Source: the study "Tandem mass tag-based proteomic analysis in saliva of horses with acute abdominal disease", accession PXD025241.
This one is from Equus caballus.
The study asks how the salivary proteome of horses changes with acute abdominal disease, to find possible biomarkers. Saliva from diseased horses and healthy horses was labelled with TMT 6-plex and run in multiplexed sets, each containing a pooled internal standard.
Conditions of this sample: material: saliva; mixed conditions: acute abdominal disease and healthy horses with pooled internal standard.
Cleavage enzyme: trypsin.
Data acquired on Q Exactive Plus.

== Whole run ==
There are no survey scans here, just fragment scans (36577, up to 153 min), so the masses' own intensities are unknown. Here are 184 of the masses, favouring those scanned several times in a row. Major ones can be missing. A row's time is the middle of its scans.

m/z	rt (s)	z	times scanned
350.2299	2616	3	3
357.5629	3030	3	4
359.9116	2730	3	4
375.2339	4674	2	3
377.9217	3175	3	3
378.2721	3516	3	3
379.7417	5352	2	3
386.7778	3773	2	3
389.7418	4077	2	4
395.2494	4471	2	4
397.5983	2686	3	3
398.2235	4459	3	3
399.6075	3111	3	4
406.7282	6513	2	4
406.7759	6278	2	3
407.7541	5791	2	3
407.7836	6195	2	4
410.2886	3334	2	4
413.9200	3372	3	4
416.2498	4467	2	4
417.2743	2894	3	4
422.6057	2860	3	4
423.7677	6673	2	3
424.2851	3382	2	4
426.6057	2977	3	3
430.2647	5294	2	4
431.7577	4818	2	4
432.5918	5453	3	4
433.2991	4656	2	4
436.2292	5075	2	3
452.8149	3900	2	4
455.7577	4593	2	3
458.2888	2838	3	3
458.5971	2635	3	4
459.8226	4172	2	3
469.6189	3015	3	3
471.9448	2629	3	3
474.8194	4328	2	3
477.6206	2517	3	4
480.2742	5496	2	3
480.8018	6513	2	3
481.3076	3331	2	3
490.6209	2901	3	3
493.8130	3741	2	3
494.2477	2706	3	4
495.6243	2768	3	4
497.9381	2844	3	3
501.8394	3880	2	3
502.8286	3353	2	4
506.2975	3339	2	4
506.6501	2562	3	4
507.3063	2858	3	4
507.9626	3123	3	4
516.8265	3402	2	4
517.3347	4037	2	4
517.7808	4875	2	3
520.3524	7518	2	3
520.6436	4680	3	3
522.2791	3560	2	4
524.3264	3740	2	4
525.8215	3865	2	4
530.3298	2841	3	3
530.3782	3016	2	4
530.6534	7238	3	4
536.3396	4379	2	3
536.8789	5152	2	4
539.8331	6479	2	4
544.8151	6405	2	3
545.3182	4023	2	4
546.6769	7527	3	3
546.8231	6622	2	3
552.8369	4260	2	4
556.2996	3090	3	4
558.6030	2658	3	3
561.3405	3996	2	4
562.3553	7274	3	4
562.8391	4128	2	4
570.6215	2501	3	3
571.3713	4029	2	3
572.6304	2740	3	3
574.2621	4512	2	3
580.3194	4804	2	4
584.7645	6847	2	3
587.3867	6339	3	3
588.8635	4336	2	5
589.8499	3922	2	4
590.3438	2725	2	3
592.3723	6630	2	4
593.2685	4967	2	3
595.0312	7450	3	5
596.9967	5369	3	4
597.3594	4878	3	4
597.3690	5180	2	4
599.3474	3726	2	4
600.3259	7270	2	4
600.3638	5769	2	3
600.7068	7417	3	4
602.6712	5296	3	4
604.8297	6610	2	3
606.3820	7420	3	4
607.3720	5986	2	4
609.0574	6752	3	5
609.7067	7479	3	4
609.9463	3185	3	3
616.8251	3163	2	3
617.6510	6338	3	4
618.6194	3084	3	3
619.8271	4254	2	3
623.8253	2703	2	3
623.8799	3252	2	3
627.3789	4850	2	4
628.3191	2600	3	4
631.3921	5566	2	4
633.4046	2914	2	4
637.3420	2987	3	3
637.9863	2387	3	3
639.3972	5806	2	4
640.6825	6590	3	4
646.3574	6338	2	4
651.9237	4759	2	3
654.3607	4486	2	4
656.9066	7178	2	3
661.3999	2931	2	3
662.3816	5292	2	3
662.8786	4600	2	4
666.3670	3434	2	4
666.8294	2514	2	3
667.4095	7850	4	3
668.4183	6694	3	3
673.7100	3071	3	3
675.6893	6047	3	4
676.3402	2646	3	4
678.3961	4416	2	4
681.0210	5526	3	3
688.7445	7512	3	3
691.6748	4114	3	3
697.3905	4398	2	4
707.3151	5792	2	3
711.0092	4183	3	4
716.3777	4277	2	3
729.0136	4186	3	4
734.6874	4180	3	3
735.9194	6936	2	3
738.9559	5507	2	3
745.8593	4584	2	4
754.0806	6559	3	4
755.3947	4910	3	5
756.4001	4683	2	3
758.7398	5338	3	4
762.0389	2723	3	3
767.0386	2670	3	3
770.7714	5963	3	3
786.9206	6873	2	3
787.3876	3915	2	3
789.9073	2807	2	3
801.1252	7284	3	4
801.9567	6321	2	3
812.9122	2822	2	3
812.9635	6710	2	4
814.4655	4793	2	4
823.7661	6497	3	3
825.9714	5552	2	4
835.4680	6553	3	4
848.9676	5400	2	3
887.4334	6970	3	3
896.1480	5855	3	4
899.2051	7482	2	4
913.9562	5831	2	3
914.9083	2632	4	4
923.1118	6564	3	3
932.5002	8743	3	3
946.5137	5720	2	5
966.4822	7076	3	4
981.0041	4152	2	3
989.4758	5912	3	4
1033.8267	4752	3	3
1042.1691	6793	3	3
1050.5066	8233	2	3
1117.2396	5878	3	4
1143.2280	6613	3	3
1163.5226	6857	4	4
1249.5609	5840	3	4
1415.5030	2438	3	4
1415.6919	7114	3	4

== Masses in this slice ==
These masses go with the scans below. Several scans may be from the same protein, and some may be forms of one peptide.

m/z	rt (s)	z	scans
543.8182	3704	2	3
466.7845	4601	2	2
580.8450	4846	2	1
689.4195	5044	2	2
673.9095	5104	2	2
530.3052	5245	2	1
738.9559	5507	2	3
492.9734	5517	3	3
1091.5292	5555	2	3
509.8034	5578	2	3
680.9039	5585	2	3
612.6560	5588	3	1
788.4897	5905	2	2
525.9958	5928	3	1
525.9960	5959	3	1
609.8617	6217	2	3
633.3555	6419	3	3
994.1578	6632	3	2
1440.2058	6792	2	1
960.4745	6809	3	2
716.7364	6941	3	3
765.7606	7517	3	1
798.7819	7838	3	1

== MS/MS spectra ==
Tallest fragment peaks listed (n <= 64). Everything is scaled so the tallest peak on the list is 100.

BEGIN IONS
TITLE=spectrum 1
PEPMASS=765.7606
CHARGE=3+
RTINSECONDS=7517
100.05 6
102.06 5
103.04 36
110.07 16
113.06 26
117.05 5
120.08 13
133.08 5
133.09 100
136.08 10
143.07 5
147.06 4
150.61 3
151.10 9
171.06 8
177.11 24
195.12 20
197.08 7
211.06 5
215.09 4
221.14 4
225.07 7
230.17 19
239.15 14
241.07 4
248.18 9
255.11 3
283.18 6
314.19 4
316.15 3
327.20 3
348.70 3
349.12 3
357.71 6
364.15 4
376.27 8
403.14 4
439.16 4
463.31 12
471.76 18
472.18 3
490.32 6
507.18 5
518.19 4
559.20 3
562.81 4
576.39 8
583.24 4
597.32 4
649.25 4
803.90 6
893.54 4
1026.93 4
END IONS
ID: [+229.1629]-FLHSLDISSFDDLISK[+229.1629] 99%
Protein: Parotid secretory protein (Q0PMN3)
Peak labels: y1 +K[+229.1629] at 376.27 | y2 +S at 463.31 | y3 +I at 576.39 | b2 +[+229.1629]-FL at 490.32 | b3^2 +H at 314.19 | b4^2 +S at 357.71 | b6^2 +LD at 471.76 | b12^2 at 803.90 | b4-18^2 at 348.70 | int(SLD) at 316.15 | Imm-H at 110.07 | Imm-F at 120.08 | whole tag at 230.17

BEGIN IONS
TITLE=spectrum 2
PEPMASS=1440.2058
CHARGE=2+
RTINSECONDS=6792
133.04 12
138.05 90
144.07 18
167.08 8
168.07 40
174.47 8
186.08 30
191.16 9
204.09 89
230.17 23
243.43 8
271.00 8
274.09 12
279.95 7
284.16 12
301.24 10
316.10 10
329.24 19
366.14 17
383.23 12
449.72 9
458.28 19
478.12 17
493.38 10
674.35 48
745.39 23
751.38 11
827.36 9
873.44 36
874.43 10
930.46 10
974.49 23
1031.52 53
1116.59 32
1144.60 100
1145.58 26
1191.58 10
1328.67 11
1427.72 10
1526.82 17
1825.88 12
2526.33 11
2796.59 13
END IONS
ID: [+229.1629]-VETDAQTGLPSVVLGEC[+57.0215]SDDSASISL 90%
Protein: Parotid secretory protein (Q0PMN3)
Peak labels: b1 +[+229.1629]-V at 329.24 | b2 +E at 458.28 | b4 +TD at 674.35 | b5 +A at 745.39 | b6 +Q at 873.44 | b7 +T at 974.49 | b8 +G at 1031.52 | b9 +L at 1144.60 | b11 +PS at 1328.67 | b12 +V at 1427.72 | b13 +V at 1526.82 | a1 at 301.24 | int(PSV) at 284.16 | int(PSVV) at 383.23 | int(C[+57.0215]SDD) at 478.12 | Imm-C(cam) at 133.04 | whole tag at 230.17

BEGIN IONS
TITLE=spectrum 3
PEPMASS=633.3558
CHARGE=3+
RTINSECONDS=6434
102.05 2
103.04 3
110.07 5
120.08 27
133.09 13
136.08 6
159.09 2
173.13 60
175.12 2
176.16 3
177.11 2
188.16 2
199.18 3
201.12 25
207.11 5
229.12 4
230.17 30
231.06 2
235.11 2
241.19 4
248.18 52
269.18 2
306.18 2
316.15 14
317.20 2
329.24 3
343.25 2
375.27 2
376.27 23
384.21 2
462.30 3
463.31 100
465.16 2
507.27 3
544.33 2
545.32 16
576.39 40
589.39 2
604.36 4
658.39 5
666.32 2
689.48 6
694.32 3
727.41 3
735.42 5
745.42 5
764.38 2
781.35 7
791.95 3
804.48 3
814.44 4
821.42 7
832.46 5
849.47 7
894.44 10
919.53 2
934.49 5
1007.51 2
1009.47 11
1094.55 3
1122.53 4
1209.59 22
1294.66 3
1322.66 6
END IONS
Relative to scan 1, the neutral mass is about 397.21 Da lighter. The peaks in common include scan 1's y1, y2 and y3.
ID: [+229.1629]-SLDISSFDDLISK[+229.1629] 99%
Protein: Parotid secretory protein (Q0PMN3)
Peak labels: y1 +K[+229.1629] at 376.27 | y2 +S at 463.31 | y3 +I at 576.39 | y4 +L at 689.48 | y6 +DD at 919.53 | b1 +[+229.1629]-S at 317.20 | b3 +LD at 545.32 | b4 +I at 658.39 | b5 +S at 745.42 | b6 +S at 832.46 | b8 +FD at 1094.55 | b9 +D at 1209.59 | b10 +L at 1322.66 | b5-18 at 727.41 | b6-18 at 814.44 | int(IS-28) at 173.13 | int(IS) at 201.12 | int(SF-28) at 207.11 | int(LD) at 229.12 | int(DD) at 231.06 | int(SF) at 235.11 | int(DIS) at 316.15 | int(SFDD) at 465.16 | Imm-F at 120.08 | whole tag at 230.17

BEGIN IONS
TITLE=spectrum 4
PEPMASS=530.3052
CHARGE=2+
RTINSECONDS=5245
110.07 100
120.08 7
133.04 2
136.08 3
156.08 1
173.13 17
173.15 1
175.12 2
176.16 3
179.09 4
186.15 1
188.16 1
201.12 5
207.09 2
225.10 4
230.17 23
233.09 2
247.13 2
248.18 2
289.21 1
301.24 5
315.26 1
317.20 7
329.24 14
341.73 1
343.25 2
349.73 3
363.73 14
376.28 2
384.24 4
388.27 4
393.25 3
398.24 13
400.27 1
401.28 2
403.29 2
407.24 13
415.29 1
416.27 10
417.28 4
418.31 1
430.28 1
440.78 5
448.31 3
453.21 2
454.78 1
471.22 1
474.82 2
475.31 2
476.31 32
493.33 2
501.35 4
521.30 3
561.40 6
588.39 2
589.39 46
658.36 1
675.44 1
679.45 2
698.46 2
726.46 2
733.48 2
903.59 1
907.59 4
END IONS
ID: [+229.1629]-VFLHSLD 80%
Protein: Parotid secretory protein (Q0PMN3), if the peptide is right
Peak labels: y2 +LD at 247.13 | y4 +HS at 471.22 | b1 +[+229.1629]-V at 329.24 | b2 +F at 476.31 | b3 +L at 589.39 | b4^2 +H at 363.73 | b5^2 +S at 407.24 | y4-18 at 453.21 | b5-18^2 at 398.24 | b6-18^2 at 454.78 | a1 at 301.24 | a2 at 448.31 | a3 at 561.40 | precursor-18^2 at 521.30 | int(SL-28) at 173.13 | int(SL) at 201.12 | int(HS-18) at 207.09 | int(HS) at 225.10 | Imm-H at 110.07 | Imm-F at 120.08 | whole tag at 230.17

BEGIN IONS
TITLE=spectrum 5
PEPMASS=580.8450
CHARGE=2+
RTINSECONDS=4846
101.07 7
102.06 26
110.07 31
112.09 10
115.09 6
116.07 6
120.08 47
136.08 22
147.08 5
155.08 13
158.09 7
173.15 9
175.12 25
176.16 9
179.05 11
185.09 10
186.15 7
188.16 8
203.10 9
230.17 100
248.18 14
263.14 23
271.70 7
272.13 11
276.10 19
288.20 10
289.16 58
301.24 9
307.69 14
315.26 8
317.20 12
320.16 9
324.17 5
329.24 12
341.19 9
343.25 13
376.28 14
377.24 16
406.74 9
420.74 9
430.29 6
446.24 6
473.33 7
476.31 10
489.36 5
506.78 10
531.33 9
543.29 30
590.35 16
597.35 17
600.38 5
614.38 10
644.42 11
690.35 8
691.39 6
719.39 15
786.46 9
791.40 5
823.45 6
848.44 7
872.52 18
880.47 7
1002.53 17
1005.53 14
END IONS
ID: [+229.1629]-SLTLLDNR 99%
Protein: Parotid secretory protein (Q0PMN3)
Peak labels: y1 +R at 175.12 | y2 +N at 289.16 | b1 +[+229.1629]-S at 317.20 | b2 +L at 430.29 | b3 +T at 531.33 | b4 +L at 644.42 | b6 +LD at 872.52 | y1-17 at 158.09 | y2-17 at 272.13 | Imm-R-17 at 112.09 | whole tag at 230.17

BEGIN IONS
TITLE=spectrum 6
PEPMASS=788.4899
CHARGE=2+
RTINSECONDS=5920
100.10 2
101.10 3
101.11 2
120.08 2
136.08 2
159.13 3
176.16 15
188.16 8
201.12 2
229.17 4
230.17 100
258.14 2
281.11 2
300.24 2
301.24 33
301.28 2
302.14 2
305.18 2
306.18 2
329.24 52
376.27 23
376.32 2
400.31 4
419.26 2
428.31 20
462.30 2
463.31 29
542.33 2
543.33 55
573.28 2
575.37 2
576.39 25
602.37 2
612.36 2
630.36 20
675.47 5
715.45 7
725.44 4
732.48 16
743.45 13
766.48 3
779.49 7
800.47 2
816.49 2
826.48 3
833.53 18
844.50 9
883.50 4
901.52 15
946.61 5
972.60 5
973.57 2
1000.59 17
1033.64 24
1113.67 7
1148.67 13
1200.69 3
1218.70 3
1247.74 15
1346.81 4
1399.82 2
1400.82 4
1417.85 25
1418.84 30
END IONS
ID: [+229.1629]-VVDSLTGVLSK[+229.1629] 99%
Protein: Parotid secretory protein (Q0PMN3)
Peak labels: y1 +K[+229.1629] at 376.27 | y2 +S at 463.31 | y3 +L at 576.39 | y5 +GV at 732.48 | y6 +T at 833.53 | y7 +L at 946.61 | y8 +S at 1033.64 | y9 +D at 1148.67 | y10 +V at 1247.74 | b1 +[+229.1629]-V at 329.24 | b2 +V at 428.31 | b3 +D at 543.33 | b4 +S at 630.36 | b5 +L at 743.45 | b6 +T at 844.50 | b7 +G at 901.52 | b8 +V at 1000.59 | b9 +L at 1113.67 | b10 +S at 1200.69 | y5-17 at 715.45 | b4-18 at 612.36 | b5-18 at 725.44 | b6-18 at 826.48 | b7-18 at 883.50 | a1 at 301.24 | a2 at 400.31 | a4 at 602.37 | a8 at 972.60 | precursor-18^2 at 779.49 | int(SL) at 201.12 | int(TGV) at 258.14 | int(VDS) at 302.14 | whole tag at 230.17

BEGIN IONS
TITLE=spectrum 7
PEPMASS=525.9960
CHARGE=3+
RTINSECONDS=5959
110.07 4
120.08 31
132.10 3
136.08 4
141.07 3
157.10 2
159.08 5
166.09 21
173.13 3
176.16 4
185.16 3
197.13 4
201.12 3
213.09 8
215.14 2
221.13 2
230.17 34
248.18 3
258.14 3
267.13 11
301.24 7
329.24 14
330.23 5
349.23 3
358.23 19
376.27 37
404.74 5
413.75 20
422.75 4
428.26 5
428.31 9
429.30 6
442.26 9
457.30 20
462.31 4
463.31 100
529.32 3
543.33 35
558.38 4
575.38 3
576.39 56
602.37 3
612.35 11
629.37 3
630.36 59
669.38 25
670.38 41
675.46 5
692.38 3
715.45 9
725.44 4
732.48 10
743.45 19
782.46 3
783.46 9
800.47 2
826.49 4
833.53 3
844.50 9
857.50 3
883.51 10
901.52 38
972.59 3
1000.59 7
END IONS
Same neutral mass as scan 6, at another charge. Recurring here: that scan's b6, b7, b8, y1, y2, y3, y5 and y6.
ID: [+229.1629]-VVDSLTGVLSK[+229.1629] 99%
Protein: Parotid secretory protein (Q0PMN3)
Peak labels: y1 +K[+229.1629] at 376.27 | y2 +S at 463.31 | y3 +L at 576.39 | y4 +V at 675.46 | y5 +G at 732.48 | y6 +T at 833.53 | b1 +[+229.1629]-V at 329.24 | b2 +V at 428.31 | b3 +D at 543.33 | b4 +S at 630.36 | b5 +L at 743.45 | b6 +T at 844.50 | b7 +G at 901.52 | b8 +V at 1000.59 | y3-18 at 558.38 | y5-17 at 715.45 | y5-17^2 at 358.23 | b4-18 at 612.35 | b5-18 at 725.44 | b6-18 at 826.49 | b7-18 at 883.51 | a1 at 301.24 | a4 at 602.37 | a8 at 972.59 | int(TG-18) at 141.07 | int(GV) at 157.10 | int(TG) at 159.08 | int(SL-28) at 173.13 | int(LT-18) at 197.13 | int(SL) at 201.12 | int(LT) at 215.14 | int(TGV) at 258.14 | whole tag at 230.17

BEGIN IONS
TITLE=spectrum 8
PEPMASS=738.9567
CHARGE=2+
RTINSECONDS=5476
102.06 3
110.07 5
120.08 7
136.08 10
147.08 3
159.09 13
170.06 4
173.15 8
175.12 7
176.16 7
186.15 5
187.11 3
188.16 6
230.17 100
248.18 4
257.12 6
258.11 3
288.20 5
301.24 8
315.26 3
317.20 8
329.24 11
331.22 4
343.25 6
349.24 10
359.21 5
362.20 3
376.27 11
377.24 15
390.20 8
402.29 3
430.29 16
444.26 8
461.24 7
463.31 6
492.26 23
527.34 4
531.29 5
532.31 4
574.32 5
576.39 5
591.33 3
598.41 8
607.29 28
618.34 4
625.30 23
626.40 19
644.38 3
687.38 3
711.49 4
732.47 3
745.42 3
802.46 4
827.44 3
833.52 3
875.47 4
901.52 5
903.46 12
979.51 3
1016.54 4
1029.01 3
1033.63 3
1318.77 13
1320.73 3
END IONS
Compared with scan 6, this peptide measures about 99.07 Da lighter. Shared peaks include that scan's b1, y1, y2, y3, y5, y6 and y8. Moved by the same mass: that scan's b3 to 444.26 (b2 here), b4 to 531.29 (b3 here), b5 to 644.38 (b4 here), b6 to 745.42 (b5 here), b7 to 802.46 (b6 here).
ID: [+229.1629]-VDSLTGVLSK[+229.1629] 90%
Protein: Parotid secretory protein (Q0PMN3)
Peak labels: y1 +K[+229.1629] at 376.27 | y2 +S at 463.31 | y3 +L at 576.39 | y5 +GV at 732.47 | y6 +T at 833.52 | y8 +SL at 1033.63 | b1 +[+229.1629]-V at 329.24 | b2 +D at 444.26 | b3 +S at 531.29 | b4 +L at 644.38 | b5 +T at 745.42 | b6 +G at 802.46 | b7 +V at 901.52 | a1 at 301.24 | whole tag at 230.17

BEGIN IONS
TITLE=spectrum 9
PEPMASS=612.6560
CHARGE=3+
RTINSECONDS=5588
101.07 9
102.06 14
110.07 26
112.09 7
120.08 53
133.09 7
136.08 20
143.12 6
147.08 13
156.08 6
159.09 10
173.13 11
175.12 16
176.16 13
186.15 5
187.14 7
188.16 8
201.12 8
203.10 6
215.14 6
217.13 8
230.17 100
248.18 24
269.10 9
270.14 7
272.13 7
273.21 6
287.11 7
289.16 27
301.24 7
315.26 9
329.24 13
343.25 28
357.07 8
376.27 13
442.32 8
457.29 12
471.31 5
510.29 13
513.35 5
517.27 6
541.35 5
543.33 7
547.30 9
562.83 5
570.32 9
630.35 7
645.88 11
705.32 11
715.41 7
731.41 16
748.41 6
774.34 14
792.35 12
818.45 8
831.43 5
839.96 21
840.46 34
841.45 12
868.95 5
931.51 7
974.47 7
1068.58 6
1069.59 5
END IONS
ID: [+229.1629]-SDDSASISLTLLDNR 99%
Protein: Parotid secretory protein (Q0PMN3)
Peak labels: y1 +R at 175.12 | y2 +N at 289.16 | y4 +LD at 517.27 | y5 +L at 630.35 | y6 +T at 731.41 | y8 +SL at 931.51 | b5 at 705.32 | b6 +S at 792.35 | y2-17 at 272.13 | b6-18 at 774.34 | b8-18 at 974.47 | Imm-R-17 at 112.09 | whole tag at 230.17

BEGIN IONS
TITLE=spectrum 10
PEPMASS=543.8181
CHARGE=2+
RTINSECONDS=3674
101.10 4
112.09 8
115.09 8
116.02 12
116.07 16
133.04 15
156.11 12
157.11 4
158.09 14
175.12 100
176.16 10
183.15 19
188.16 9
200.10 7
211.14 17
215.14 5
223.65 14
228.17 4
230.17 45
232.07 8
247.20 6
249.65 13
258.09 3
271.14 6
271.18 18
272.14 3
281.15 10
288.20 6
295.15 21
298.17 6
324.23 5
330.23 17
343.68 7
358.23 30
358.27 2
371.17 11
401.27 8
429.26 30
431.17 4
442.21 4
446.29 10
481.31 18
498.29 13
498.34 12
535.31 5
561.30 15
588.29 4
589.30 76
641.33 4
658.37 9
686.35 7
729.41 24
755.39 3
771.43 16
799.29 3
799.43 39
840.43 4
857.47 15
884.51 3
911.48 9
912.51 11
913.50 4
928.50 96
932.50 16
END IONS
ID: [+229.1629]-QAC[+57.0215]PLIR 99%
Protein: Parotid secretory protein (Q0PMN3)
Peak labels: y1 +R at 175.12 | y2 +I at 288.20 | y4 +PL at 498.34 | y5 +C[+57.0215] at 658.37 | y6 +A at 729.41 | b1 +[+229.1629]-Q at 358.23 | b2 +A at 429.26 | b3 +C[+57.0215] at 589.30 | b4 +P at 686.35 | b5 +L at 799.43 | y1-18 at 157.11 | y1-17 at 158.09 | y2-17 at 271.18 | y4-17 at 481.31 | a1 at 330.23 | a2 at 401.27 | a3 at 561.30 | a5 at 771.43 | precursor-17^2 at 535.31 | int(PL-28) at 183.15 | int(PL) at 211.14 | int(AC[+57.0215]) at 232.07 | int(C[+57.0215]P) at 258.09 | int(PLI) at 324.23 | int(C[+57.0215]PL) at 371.17 | int(AC[+57.0215]PL) at 442.21 | Imm-R-17 at 112.09 | Imm-C(cam) at 133.04 | whole tag at 230.17

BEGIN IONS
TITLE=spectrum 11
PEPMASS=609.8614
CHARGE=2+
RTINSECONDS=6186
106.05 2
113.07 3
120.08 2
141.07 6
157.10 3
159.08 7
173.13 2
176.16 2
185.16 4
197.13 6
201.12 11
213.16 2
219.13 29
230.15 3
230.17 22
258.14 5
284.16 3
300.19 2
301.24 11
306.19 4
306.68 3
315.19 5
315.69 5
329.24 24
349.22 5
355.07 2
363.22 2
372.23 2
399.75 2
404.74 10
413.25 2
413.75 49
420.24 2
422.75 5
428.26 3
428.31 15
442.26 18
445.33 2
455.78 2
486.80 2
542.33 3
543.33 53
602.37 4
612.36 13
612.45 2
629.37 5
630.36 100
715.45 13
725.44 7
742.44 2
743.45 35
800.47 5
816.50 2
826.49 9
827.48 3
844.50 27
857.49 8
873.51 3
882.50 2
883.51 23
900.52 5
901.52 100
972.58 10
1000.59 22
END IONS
Against scan 6, this peptide measures about 357.26 Da lighter. The peaks in common include scan 6's b1, b2, b3, b4, b5, b6, b7 and b8. Moved by the same mass: that scan's y2 to 106.05 (y1 here), y3 to 219.13 (y2 here).
ID: [+229.1629]-VVDSLTGVLS 99%
Protein: Parotid secretory protein (Q0PMN3)
Peak labels: y1 +S at 106.05 | y2 +L at 219.13 | b1 +[+229.1629]-V at 329.24 | b2 +V at 428.31 | b3 +D at 543.33 | b4 +S at 630.36 | b5 +L at 743.45 | b6 +T at 844.50 | b7 +G at 901.52 | b8 +V at 1000.59 | y2-18 at 201.12 | y3-18 at 300.19 | b4-18 at 612.36 | b5-18 at 725.44 | b6-18 at 826.49 | b7-18 at 883.51 | a1 at 301.24 | a4 at 602.37 | a5 at 715.45 | a6 at 816.50 | a8 at 972.58 | int(TG-18) at 141.07 | int(GV) at 157.10 | int(TG) at 159.08 | int(VL-28) at 185.16 | int(VL) at 213.16 | int(TGV) at 258.14 | whole tag at 230.17

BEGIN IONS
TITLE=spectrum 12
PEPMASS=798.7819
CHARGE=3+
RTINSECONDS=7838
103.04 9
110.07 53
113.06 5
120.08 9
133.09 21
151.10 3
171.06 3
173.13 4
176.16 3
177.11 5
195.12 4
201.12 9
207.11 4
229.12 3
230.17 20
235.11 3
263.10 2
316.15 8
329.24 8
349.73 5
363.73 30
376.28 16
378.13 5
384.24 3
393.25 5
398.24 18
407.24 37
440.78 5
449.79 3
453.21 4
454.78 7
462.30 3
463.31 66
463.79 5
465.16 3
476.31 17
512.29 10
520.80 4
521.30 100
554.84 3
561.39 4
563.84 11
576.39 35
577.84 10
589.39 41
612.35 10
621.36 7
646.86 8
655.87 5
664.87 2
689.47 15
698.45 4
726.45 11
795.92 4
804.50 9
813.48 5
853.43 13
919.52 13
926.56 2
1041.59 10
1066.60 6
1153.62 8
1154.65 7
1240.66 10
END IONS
Compared with scan 1, this peptide measures about 99.06 Da heavier. The peaks in common include scan 1's y1, y2 and y3. Shifted by that mass, divided by the ion's charge: scan 1's b2 to 589.39 (b3 here), b3^2 to 363.73 (b4^2 here), b4^2 to 407.24 (b5^2 here), b6^2 to 521.30 (b7^2 here), b12^2 to 853.43 (b13^2 here).
ID: [+229.1629]-VFLHSLDISSFDDLISK[+229.1629] 99%
Protein: Parotid secretory protein (Q0PMN3)
Peak labels: y1 +K[+229.1629] at 376.28 | y2 +S at 463.31 | y3 +I at 576.39 | y4 +L at 689.47 | y5 +D at 804.50 | y6 +D at 919.52 | y7 +F at 1066.60 | y8 +S at 1153.62 | y9 +S at 1240.66 | b1 +[+229.1629]-V at 329.24 | b2 +F at 476.31 | b3 +L at 589.39 | b4 +H at 726.45 | b4^2 at 363.73 | b5 +S at 813.48 | b5^2 at 407.24 | b6 +L at 926.56 | b6^2 at 463.79 | b7 +D at 1041.59 | b7^2 at 521.30 | b8^2 +I at 577.84 | b9^2 +S at 621.36 | b10^2 +S at 664.87 | b12^2 +FD at 795.92 | b13^2 +D at 853.43 | b5-18^2 at 398.24 | b6-18^2 at 454.78 | b7-18^2 at 512.29 | b9-18^2 at 612.35 | b10-18^2 at 655.87 | a3 at 561.39 | a4 at 698.45 | int(SL-28) at 173.13 | int(SL) at 201.12 | int(SF-28) at 207.11 | int(LD) at 229.12 | int(SF) at 235.11 | int(FD) at 263.10 | int(SLD) at 316.15 | int(FDD) at 378.13 | int(HSLD) at 453.21 | int(SFDD) at 465.16 | Imm-H at 110.07 | Imm-F at 120.08 | whole tag at 230.17

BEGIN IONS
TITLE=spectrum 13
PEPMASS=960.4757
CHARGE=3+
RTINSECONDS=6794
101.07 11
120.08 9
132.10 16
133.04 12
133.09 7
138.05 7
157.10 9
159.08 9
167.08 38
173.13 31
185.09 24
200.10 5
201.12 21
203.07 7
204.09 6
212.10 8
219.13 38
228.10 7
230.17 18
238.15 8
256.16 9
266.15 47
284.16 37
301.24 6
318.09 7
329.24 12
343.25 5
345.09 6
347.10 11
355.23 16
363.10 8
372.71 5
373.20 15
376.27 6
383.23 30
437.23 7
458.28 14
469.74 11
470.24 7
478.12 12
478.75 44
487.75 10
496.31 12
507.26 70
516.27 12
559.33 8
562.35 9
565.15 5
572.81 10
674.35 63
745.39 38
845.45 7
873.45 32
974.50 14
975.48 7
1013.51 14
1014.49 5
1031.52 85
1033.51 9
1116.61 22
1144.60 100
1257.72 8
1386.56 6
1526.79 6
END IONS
The same neutral mass as scan 2, in a different charge state and at about the same time. Recurring here: that scan's b1, b2, b4, b5, b6, b7, b8 and b9.
ID: [+229.1629]-VETDAQTGLPSVVLGEC[+57.0215]SDDSASISL 90%
Protein: Parotid secretory protein (Q0PMN3)
Peak labels: y1 +L at 132.10 | y2 +S at 219.13 | b1 +[+229.1629]-V at 329.24 | b2 +E at 458.28 | b3 +T at 559.33 | b4 +D at 674.35 | b5 +A at 745.39 | b6 +Q at 873.45 | b7 +T at 974.50 | b8 +G at 1031.52 | b9 +L at 1144.60 | y2-18 at 201.12 | b8-18 at 1013.51 | b8-17 at 1014.49 | a1 at 301.24 | a9 at 1116.61 | int(PS-28) at 157.10 | int(TG) at 159.08 | int(PS-18) at 167.08 | int(PS) at 185.09 | int(AQ) at 200.10 | int(SD) at 203.07 | int(PSV-18) at 266.15 | int(PSV) at 284.16 | int(SDD) at 318.09 | int(C[+57.0215]SD-18) at 345.09 | int(GEC[+57.0215]) at 347.10 | int(C[+57.0215]SD) at 363.10 | int(PSVV) at 383.23 | int(C[+57.0215]SDD) at 478.12 | int(PSVVL) at 496.31 | Imm-Q at 101.07 | Imm-C(cam) at 133.04 | whole tag at 230.17

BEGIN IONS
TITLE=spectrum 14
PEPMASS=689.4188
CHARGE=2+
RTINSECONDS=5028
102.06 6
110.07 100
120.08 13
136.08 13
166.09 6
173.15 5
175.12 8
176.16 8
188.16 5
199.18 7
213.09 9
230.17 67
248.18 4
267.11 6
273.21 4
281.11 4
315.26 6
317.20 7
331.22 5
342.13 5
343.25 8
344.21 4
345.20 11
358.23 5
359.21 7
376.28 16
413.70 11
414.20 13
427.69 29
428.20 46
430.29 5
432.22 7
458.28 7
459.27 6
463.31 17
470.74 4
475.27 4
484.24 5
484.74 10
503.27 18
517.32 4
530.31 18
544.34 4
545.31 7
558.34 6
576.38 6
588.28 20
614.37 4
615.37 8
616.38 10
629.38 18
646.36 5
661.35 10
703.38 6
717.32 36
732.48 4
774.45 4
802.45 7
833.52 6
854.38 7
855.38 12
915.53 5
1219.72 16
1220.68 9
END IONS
Relative to scan 8, this peptide measures about 99.08 Da lighter. Recurring here: scan 8's y1, y2, y5 and y6. Moved by the same mass: that scan's b3 to 432.22 (b2 here), b4 to 545.31 (b3 here), b5 to 646.36 (b4 here), b6 to 703.38 (b5 here), b7 to 802.45 (b6 here).
ID: [+229.1629]-DSLTGVLSK[+229.1629] 90%
Protein: Parotid secretory protein (Q0PMN3)
Peak labels: y1 +K[+229.1629] at 376.28 | y2 +S at 463.31 | y5 +GVL at 732.48 | y6 +T at 833.52 | y8^2 +SL at 517.32 | b1 +[+229.1629]-D at 345.20 | b2 +S at 432.22 | b3 +L at 545.31 | b4 +T at 646.36 | b5 +G at 703.38 | b6 +V at 802.45 | b7 +L at 915.53 | y5-17^2 at 358.23 | a1 at 317.20 | a6 at 774.45 | whole tag at 230.17

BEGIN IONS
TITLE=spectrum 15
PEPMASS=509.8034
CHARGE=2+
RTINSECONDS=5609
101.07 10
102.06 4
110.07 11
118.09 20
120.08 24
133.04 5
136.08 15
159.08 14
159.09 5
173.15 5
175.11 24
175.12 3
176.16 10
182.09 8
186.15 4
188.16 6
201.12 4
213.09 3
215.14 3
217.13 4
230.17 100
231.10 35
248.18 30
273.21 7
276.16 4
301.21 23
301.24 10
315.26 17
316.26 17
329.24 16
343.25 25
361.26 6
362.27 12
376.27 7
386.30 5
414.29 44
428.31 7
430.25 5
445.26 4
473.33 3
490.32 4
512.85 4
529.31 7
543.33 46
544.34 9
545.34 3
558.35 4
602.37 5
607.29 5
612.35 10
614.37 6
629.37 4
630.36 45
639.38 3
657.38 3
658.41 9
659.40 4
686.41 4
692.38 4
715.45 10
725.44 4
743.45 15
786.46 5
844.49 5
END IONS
Relative to scan 11, this peptide measures about 200.12 Da lighter. The peaks in common include that scan's b1, b2, b3, b4, b5 and b6.
ID: [+229.1629]-VVDSLTGV 99%
Protein: Parotid secretory protein (Q0PMN3)
Peak labels: y1 +V at 118.09 | y2 +G at 175.11 | y3 +T at 276.16 | b1 +[+229.1629]-V at 329.24 | b2 +V at 428.31 | b3 +D at 543.33 | b4 +S at 630.36 | b5 +L at 743.45 | b6 +T at 844.49 | b4-18 at 612.35 | b5-18 at 725.44 | a1 at 301.24 | a4 at 602.37 | a5 at 715.45 | whole tag at 230.17

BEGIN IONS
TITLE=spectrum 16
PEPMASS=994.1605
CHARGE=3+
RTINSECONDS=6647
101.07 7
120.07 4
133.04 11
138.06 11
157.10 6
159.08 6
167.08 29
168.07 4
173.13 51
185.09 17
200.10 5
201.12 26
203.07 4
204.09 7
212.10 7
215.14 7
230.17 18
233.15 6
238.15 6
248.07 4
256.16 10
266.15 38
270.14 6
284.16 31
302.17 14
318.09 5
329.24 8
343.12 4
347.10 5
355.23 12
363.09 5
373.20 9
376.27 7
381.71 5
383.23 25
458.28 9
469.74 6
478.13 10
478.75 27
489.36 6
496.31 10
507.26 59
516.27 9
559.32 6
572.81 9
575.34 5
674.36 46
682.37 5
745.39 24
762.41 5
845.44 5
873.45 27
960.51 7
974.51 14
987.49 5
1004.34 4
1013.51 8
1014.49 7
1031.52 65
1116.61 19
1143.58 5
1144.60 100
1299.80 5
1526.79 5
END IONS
Relative to scan 13, the neutral mass is about 101.05 Da heavier. Recurring here: scan 13's b2, b3, b4, b5, b6, b7, b8 and b9. Moved by the same mass: scan 13's y1 to 233.15 (y2 here).
ID: [+229.1629]-VETDAQTGLPSVVLGEC[+57.0215]SDDSASISLT 90%
Protein: Parotid secretory protein (Q0PMN3)
Peak labels: y1 +T at 120.07 | y2 +L at 233.15 | b1 +[+229.1629]-V at 329.24 | b2 +E at 458.28 | b3 +T at 559.32 | b4 +D at 674.36 | b5 +A at 745.39 | b6 +Q at 873.45 | b7 +T at 974.51 | b8 +G at 1031.52 | b9 +L at 1144.60 | y2-18 at 215.14 | y3-18 at 302.17 | b8-18 at 1013.51 | b8-17 at 1014.49 | a9 at 1116.61 | int(PSV-18) at 266.15 | int(PSV) at 284.16 | int(SDD) at 318.09 | int(GEC[+57.0215]) at 347.10 | int(C[+57.0215]SD) at 363.09 | int(PSVV) at 383.23 | int(C[+57.0215]SDD) at 478.13 | int(PSVVL) at 496.31 | Imm-Q at 101.07 | Imm-C(cam) at 133.04 | whole tag at 230.17

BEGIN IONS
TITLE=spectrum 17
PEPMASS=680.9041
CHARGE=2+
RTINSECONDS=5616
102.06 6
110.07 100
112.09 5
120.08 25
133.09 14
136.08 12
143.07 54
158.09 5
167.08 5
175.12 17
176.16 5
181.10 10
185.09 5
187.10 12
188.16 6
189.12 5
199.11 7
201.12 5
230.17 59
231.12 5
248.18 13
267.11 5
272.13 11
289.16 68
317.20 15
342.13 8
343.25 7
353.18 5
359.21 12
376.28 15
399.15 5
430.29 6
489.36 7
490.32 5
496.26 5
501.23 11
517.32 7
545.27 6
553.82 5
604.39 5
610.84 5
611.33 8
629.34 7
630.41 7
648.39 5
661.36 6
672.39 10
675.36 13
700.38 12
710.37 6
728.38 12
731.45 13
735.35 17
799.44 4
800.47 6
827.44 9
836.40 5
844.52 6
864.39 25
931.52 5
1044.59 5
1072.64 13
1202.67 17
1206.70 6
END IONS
Against scan 5, the neutral mass is about 200.12 Da heavier. The peaks in common include that scan's b1, b2, y1 and y2. Shifted by that mass: scan 5's b3 to 731.45 (b5 here), b6 to 1072.64 (b8 here).
ID: [+229.1629]-SISLTLLDNR 99%
Protein: Parotid secretory protein (Q0PMN3)
Peak labels: y1 +R at 175.12 | y2 +N at 289.16 | y8 at 931.52 | y9 +I at 1044.59 | b1 +[+229.1629]-S at 317.20 | b2 +I at 430.29 | b3 +S at 517.32 | b4 +L at 630.41 | b5 +T at 731.45 | b8 +LLD at 1072.64 | y1-17 at 158.09 | y2-17 at 272.13 | precursor-17^2 at 672.39 | Imm-R-17 at 112.09 | whole tag at 230.17

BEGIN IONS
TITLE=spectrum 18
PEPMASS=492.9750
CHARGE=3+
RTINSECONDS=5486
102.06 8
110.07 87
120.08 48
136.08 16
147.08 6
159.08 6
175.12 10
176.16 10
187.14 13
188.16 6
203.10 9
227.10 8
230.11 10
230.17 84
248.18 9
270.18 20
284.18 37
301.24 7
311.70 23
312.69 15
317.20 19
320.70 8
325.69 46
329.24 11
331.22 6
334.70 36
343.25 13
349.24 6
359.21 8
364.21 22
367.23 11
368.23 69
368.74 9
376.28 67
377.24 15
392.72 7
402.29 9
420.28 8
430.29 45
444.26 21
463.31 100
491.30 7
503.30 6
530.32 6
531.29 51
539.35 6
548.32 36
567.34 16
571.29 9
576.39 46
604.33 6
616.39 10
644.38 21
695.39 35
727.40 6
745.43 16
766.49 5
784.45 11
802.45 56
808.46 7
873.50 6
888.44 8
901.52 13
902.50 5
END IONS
Same neutral mass as scan 8, at another charge and at about the same time. Shared peaks include that scan's b3, b4, b5, b6, b7, y1, y2 and y3.
ID: [+229.1629]-VDSLTGVLSK[+229.1629] 99%
Protein: Parotid secretory protein (Q0PMN3)
Peak labels: y1 +K[+229.1629] at 376.28 | y2 +S at 463.31 | y3 +L at 576.39 | b1 +[+229.1629]-V at 329.24 | b2 +D at 444.26 | b3 +S at 531.29 | b4 +L at 644.38 | b5 +T at 745.43 | b6 +G at 802.45 | b7 +V at 901.52 | b6-18 at 784.45 | a1 at 301.24 | a3 at 503.30 | a4 at 616.39 | int(GVL) at 270.18 | whole tag at 230.17

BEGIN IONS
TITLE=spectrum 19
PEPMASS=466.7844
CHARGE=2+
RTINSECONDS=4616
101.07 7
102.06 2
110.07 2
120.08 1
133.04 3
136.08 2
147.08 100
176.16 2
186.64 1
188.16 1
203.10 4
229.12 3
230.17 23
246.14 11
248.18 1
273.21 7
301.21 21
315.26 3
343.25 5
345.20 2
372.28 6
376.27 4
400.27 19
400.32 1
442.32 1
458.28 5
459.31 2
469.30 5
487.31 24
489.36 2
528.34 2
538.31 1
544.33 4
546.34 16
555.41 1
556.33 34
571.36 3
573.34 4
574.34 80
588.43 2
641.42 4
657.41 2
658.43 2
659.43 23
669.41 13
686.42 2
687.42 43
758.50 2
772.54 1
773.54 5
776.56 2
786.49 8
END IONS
ID: [+229.1629]-AVSSLVQ 99%
Protein: Parotid secretory protein (Q0PMN3)
Peak labels: y1 +Q at 147.08 | y2 +V at 246.14 | b1 +[+229.1629]-A at 301.21 | b2 +V at 400.27 | b3 +S at 487.31 | b4 +S at 574.34 | b5 +L at 687.42 | b6 +V at 786.49 | y2-17 at 229.12 | b3-18 at 469.30 | b4-18 at 556.33 | b5-18 at 669.41 | a1 at 273.21 | a2 at 372.28 | a3 at 459.31 | a4 at 546.34 | a5 at 659.43 | a6 at 758.50 | Imm-Q at 101.07 | whole tag at 230.17

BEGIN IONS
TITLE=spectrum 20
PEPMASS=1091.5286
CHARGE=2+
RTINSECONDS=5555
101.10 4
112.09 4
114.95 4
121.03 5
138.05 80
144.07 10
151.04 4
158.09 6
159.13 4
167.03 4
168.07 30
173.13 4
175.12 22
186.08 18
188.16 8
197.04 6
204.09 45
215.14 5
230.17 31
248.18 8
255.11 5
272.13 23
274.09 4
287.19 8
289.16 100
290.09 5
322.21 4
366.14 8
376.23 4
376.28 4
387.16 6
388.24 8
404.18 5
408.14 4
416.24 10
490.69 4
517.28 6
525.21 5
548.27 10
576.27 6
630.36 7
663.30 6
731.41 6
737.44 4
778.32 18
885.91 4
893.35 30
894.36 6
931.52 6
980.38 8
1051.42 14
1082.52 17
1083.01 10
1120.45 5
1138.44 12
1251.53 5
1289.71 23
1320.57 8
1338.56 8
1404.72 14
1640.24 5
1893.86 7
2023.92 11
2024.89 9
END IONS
Compared with scan 9, the neutral mass is about 346.10 Da heavier. Shared peaks include that scan's y1, y2, y4, y5, y6 and y8. Moved by the same mass: that scan's b5 to 1051.42 (b8 here), b6 to 1138.44 (b9 here).
ID: [+229.1629]-GEC[+57.0215]SDDSASISLTLLDNR 99%
Protein: Parotid secretory protein (Q0PMN3)
Peak labels: y1 +R at 175.12 | y2 +N at 289.16 | y3 +D at 404.18 | y4 +L at 517.28 | y5 +L at 630.36 | y6 +T at 731.41 | y8 +SL at 931.52 | y12 at 1289.71 | y13 +D at 1404.72 | b1 +[+229.1629]-G at 287.19 | b2 +E at 416.24 | b3 +C[+57.0215] at 576.27 | b4 +S at 663.30 | b5 +D at 778.32 | b6 +D at 893.35 | b7 +S at 980.38 | b8 +A at 1051.42 | b9 +S at 1138.44 | b10 +I at 1251.53 | b11 +S at 1338.56 | b16 at 1893.86 | y1-17 at 158.09 | y2-17 at 272.13 | y3-17 at 387.16 | b9-18 at 1120.45 | b11-18 at 1320.57 | a2 at 388.24 | a3 at 548.27 | precursor-18^2 at 1082.52 | precursor-17^2 at 1083.01 | int(LT) at 215.14 | Imm-R-17 at 112.09 | whole tag at 230.17

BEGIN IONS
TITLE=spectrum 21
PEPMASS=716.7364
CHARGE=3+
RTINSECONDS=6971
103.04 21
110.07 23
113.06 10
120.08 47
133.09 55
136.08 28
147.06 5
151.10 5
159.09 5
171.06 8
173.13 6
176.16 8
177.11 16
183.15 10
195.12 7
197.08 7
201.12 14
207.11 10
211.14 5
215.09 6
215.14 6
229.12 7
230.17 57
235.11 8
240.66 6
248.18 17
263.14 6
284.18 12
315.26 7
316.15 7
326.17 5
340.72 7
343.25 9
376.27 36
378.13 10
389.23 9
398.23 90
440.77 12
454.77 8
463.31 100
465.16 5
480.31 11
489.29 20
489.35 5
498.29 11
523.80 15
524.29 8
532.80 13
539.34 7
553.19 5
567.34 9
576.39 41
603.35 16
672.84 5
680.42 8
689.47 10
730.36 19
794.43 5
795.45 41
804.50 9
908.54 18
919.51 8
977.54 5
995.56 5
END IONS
Relative to scan 1, this peptide measures about 147.07 Da lighter. Recurring here: scan 1's y1, y2 and y3. Shifted by that mass, divided by the ion's charge: that scan's b2 to 343.25 (b1 here), b3^2 to 240.66 (b2^2 here), b4^2 to 284.18 (b3^2 here), b6^2 to 398.23 (b5^2 here), b12^2 to 730.36 (b11^2 here).
ID: [+229.1629]-LHSLDISSFDDLISK[+229.1629] 99%
Protein: Parotid secretory protein (Q0PMN3)
Peak labels: y1 +K[+229.1629] at 376.27 | y2 +S at 463.31 | y3 +I at 576.39 | y4 +L at 689.47 | y5 +D at 804.50 | y6 +D at 919.51 | b1 +[+229.1629]-L at 343.25 | b2 +H at 480.31 | b2^2 at 240.66 | b3 +S at 567.34 | b3^2 at 284.18 | b4 +L at 680.42 | b4^2 at 340.72 | b5 +D at 795.45 | b5^2 at 398.23 | b6 +I at 908.54 | b6^2 at 454.77 | b7 +S at 995.56 | b7^2 at 498.29 | b10^2 +SFD at 672.84 | b11^2 +D at 730.36 | b5-18^2 at 389.23 | b7-18 at 977.54 | b7-18^2 at 489.29 | b8-18^2 at 532.80 | a1 at 315.26 | a3 at 539.34 | int(SL-28) at 173.13 | int(SL) at 201.12 | int(SF-28) at 207.11 | int(LD) at 229.12 | int(SF) at 235.11 | int(FDD) at 378.13 | int(SFDD) at 465.16 | Imm-H at 110.07 | Imm-F at 120.08 | whole tag at 230.17

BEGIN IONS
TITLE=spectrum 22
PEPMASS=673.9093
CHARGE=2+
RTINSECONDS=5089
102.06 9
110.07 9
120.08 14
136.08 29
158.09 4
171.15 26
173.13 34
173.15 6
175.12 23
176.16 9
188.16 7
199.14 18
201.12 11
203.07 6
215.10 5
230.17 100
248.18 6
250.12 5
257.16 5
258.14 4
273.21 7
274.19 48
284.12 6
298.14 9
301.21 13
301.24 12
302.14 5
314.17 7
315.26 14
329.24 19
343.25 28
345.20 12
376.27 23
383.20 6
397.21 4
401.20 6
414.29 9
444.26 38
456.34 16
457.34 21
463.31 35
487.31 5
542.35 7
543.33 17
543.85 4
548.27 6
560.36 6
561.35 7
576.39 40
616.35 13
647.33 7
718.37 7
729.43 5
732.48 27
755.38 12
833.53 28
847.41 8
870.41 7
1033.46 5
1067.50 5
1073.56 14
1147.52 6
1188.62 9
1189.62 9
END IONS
Compared with scan 6, this peptide measures about 229.16 Da lighter. Recurring here: that scan's y1, y2, y3, y5 and y6. Shifted by that mass: that scan's b2 to 199.14, b3 to 314.17, b4 to 401.20.
ID: VVDSLTGVLSK[+229.1629] 99%
Protein: Parotid secretory protein (Q0PMN3)
Peak labels: y1 +K[+229.1629] at 376.27 | y2 +S at 463.31 | y3 +L at 576.39 | y5 +GV at 732.48 | y6 +T at 833.53 | b2 +VV at 199.14 | b3 +D at 314.17 | b4 +S at 401.20 | b4-18 at 383.20 | a2 at 171.15 | int(TGV) at 258.14 | int(VDS-18) at 284.12 | int(VDS) at 302.14 | whole tag at 230.17

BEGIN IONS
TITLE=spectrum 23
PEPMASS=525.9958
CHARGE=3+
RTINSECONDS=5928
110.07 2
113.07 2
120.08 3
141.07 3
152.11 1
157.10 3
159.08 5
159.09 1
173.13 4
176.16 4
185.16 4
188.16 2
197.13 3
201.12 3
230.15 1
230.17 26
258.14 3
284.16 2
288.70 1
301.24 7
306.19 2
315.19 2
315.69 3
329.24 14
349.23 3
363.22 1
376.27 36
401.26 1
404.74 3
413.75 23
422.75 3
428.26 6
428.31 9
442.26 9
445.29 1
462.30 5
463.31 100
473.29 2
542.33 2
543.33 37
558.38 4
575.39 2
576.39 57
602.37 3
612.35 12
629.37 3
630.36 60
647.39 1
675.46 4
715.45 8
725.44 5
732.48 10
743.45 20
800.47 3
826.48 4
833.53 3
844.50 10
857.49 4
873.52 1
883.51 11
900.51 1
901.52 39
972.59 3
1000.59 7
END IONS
Same neutral mass as scan 6, in a different charge state and at about the same time. Shared peaks include scan 6's b6, b7, b8, y1, y2, y3, y5 and y6.
ID: [+229.1629]-VVDSLTGVLSK[+229.1629] 99%
Protein: Parotid secretory protein (Q0PMN3)
Peak labels: y1 +K[+229.1629] at 376.27 | y2 +S at 463.31 | y3 +L at 576.39 | y3^2 at 288.70 | y4 +V at 675.46 | y5 +G at 732.48 | y6 +T at 833.53 | b1 +[+229.1629]-V at 329.24 | b2 +V at 428.31 | b3 +D at 543.33 | b4 +S at 630.36 | b5 +L at 743.45 | b6 +T at 844.50 | b7 +G at 901.52 | b8 +V at 1000.59 | y2-18 at 445.29 | y3-18 at 558.38 | y5-17 at 715.45 | b4-18 at 612.35 | b5-18 at 725.44 | b6-18 at 826.48 | b7-18 at 883.51 | a1 at 301.24 | a4 at 602.37 | a7 at 873.52 | a8 at 972.59 | int(TG-18) at 141.07 | int(GV) at 157.10 | int(TG) at 159.08 | int(SL-28) at 173.13 | int(SL) at 201.12 | int(TGV) at 258.14 | whole tag at 230.17

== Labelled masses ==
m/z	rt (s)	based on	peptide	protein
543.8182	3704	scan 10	[+229.1629]-QAC[+57.0215]PLIR	Parotid secretory protein (Q0PMN3)
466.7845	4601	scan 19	[+229.1629]-AVSSLVQ	Parotid secretory protein (Q0PMN3)
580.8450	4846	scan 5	[+229.1629]-SLTLLDNR	Parotid secretory protein (Q0PMN3)
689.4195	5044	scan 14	[+229.1629]-DSLTGVLSK[+229.1629]	Parotid secretory protein (Q0PMN3)
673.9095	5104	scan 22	VVDSLTGVLSK[+229.1629]	Parotid secretory protein (Q0PMN3)
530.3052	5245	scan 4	[+229.1629]-VFLHSLD (uncertain)	Parotid secretory protein (Q0PMN3), if the peptide is right
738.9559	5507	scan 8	[+229.1629]-VDSLTGVLSK[+229.1629]	Parotid secretory protein (Q0PMN3)
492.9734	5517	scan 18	[+229.1629]-VDSLTGVLSK[+229.1629]	Parotid secretory protein (Q0PMN3)
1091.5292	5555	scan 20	[+229.1629]-GEC[+57.0215]SDDSASISLTLLDNR	Parotid secretory protein (Q0PMN3)
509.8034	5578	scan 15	[+229.1629]-VVDSLTGV	Parotid secretory protein (Q0PMN3)
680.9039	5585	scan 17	[+229.1629]-SISLTLLDNR	Parotid secretory protein (Q0PMN3)
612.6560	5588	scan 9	[+229.1629]-SDDSASISLTLLDNR	Parotid secretory protein (Q0PMN3)
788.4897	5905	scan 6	[+229.1629]-VVDSLTGVLSK[+229.1629]	Parotid secretory protein (Q0PMN3)
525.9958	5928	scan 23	[+229.1629]-VVDSLTGVLSK[+229.1629]	Parotid secretory protein (Q0PMN3)
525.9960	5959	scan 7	[+229.1629]-VVDSLTGVLSK[+229.1629]	Parotid secretory protein (Q0PMN3)
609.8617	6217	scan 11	[+229.1629]-VVDSLTGVLS	Parotid secretory protein (Q0PMN3)
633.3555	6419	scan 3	[+229.1629]-SLDISSFDDLISK[+229.1629]	Parotid secretory protein (Q0PMN3)
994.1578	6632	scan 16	[+229.1629]-VETDAQTGLPSVVLGEC[+57.0215]SDDSASISLT	Parotid secretory protein (Q0PMN3)
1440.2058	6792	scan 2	[+229.1629]-VETDAQTGLPSVVLGEC[+57.0215]SDDSASISL	Parotid secretory protein (Q0PMN3)
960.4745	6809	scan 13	[+229.1629]-VETDAQTGLPSVVLGEC[+57.0215]SDDSASISL	Parotid secretory protein (Q0PMN3)
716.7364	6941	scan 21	[+229.1629]-LHSLDISSFDDLISK[+229.1629]	Parotid secretory protein (Q0PMN3)
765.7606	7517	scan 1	[+229.1629]-FLHSLDISSFDDLISK[+229.1629]	Parotid secretory protein (Q0PMN3)
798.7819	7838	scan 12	[+229.1629]-VFLHSLDISSFDDLISK[+229.1629]	Parotid secretory protein (Q0PMN3)

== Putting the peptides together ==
- Scans 1, 2, 3, 5, 6, 7, 8, 9, 10, 11, 12, 13, 14, 15, 16, 17, 18, 19, 20, 21, 22 and 23: 17 peptides of Parotid secretory protein (Q0PMN3). These scans cover residues 158-189, 196-213 and 215-238 of its 249 residues. Scan 4 may belong here too.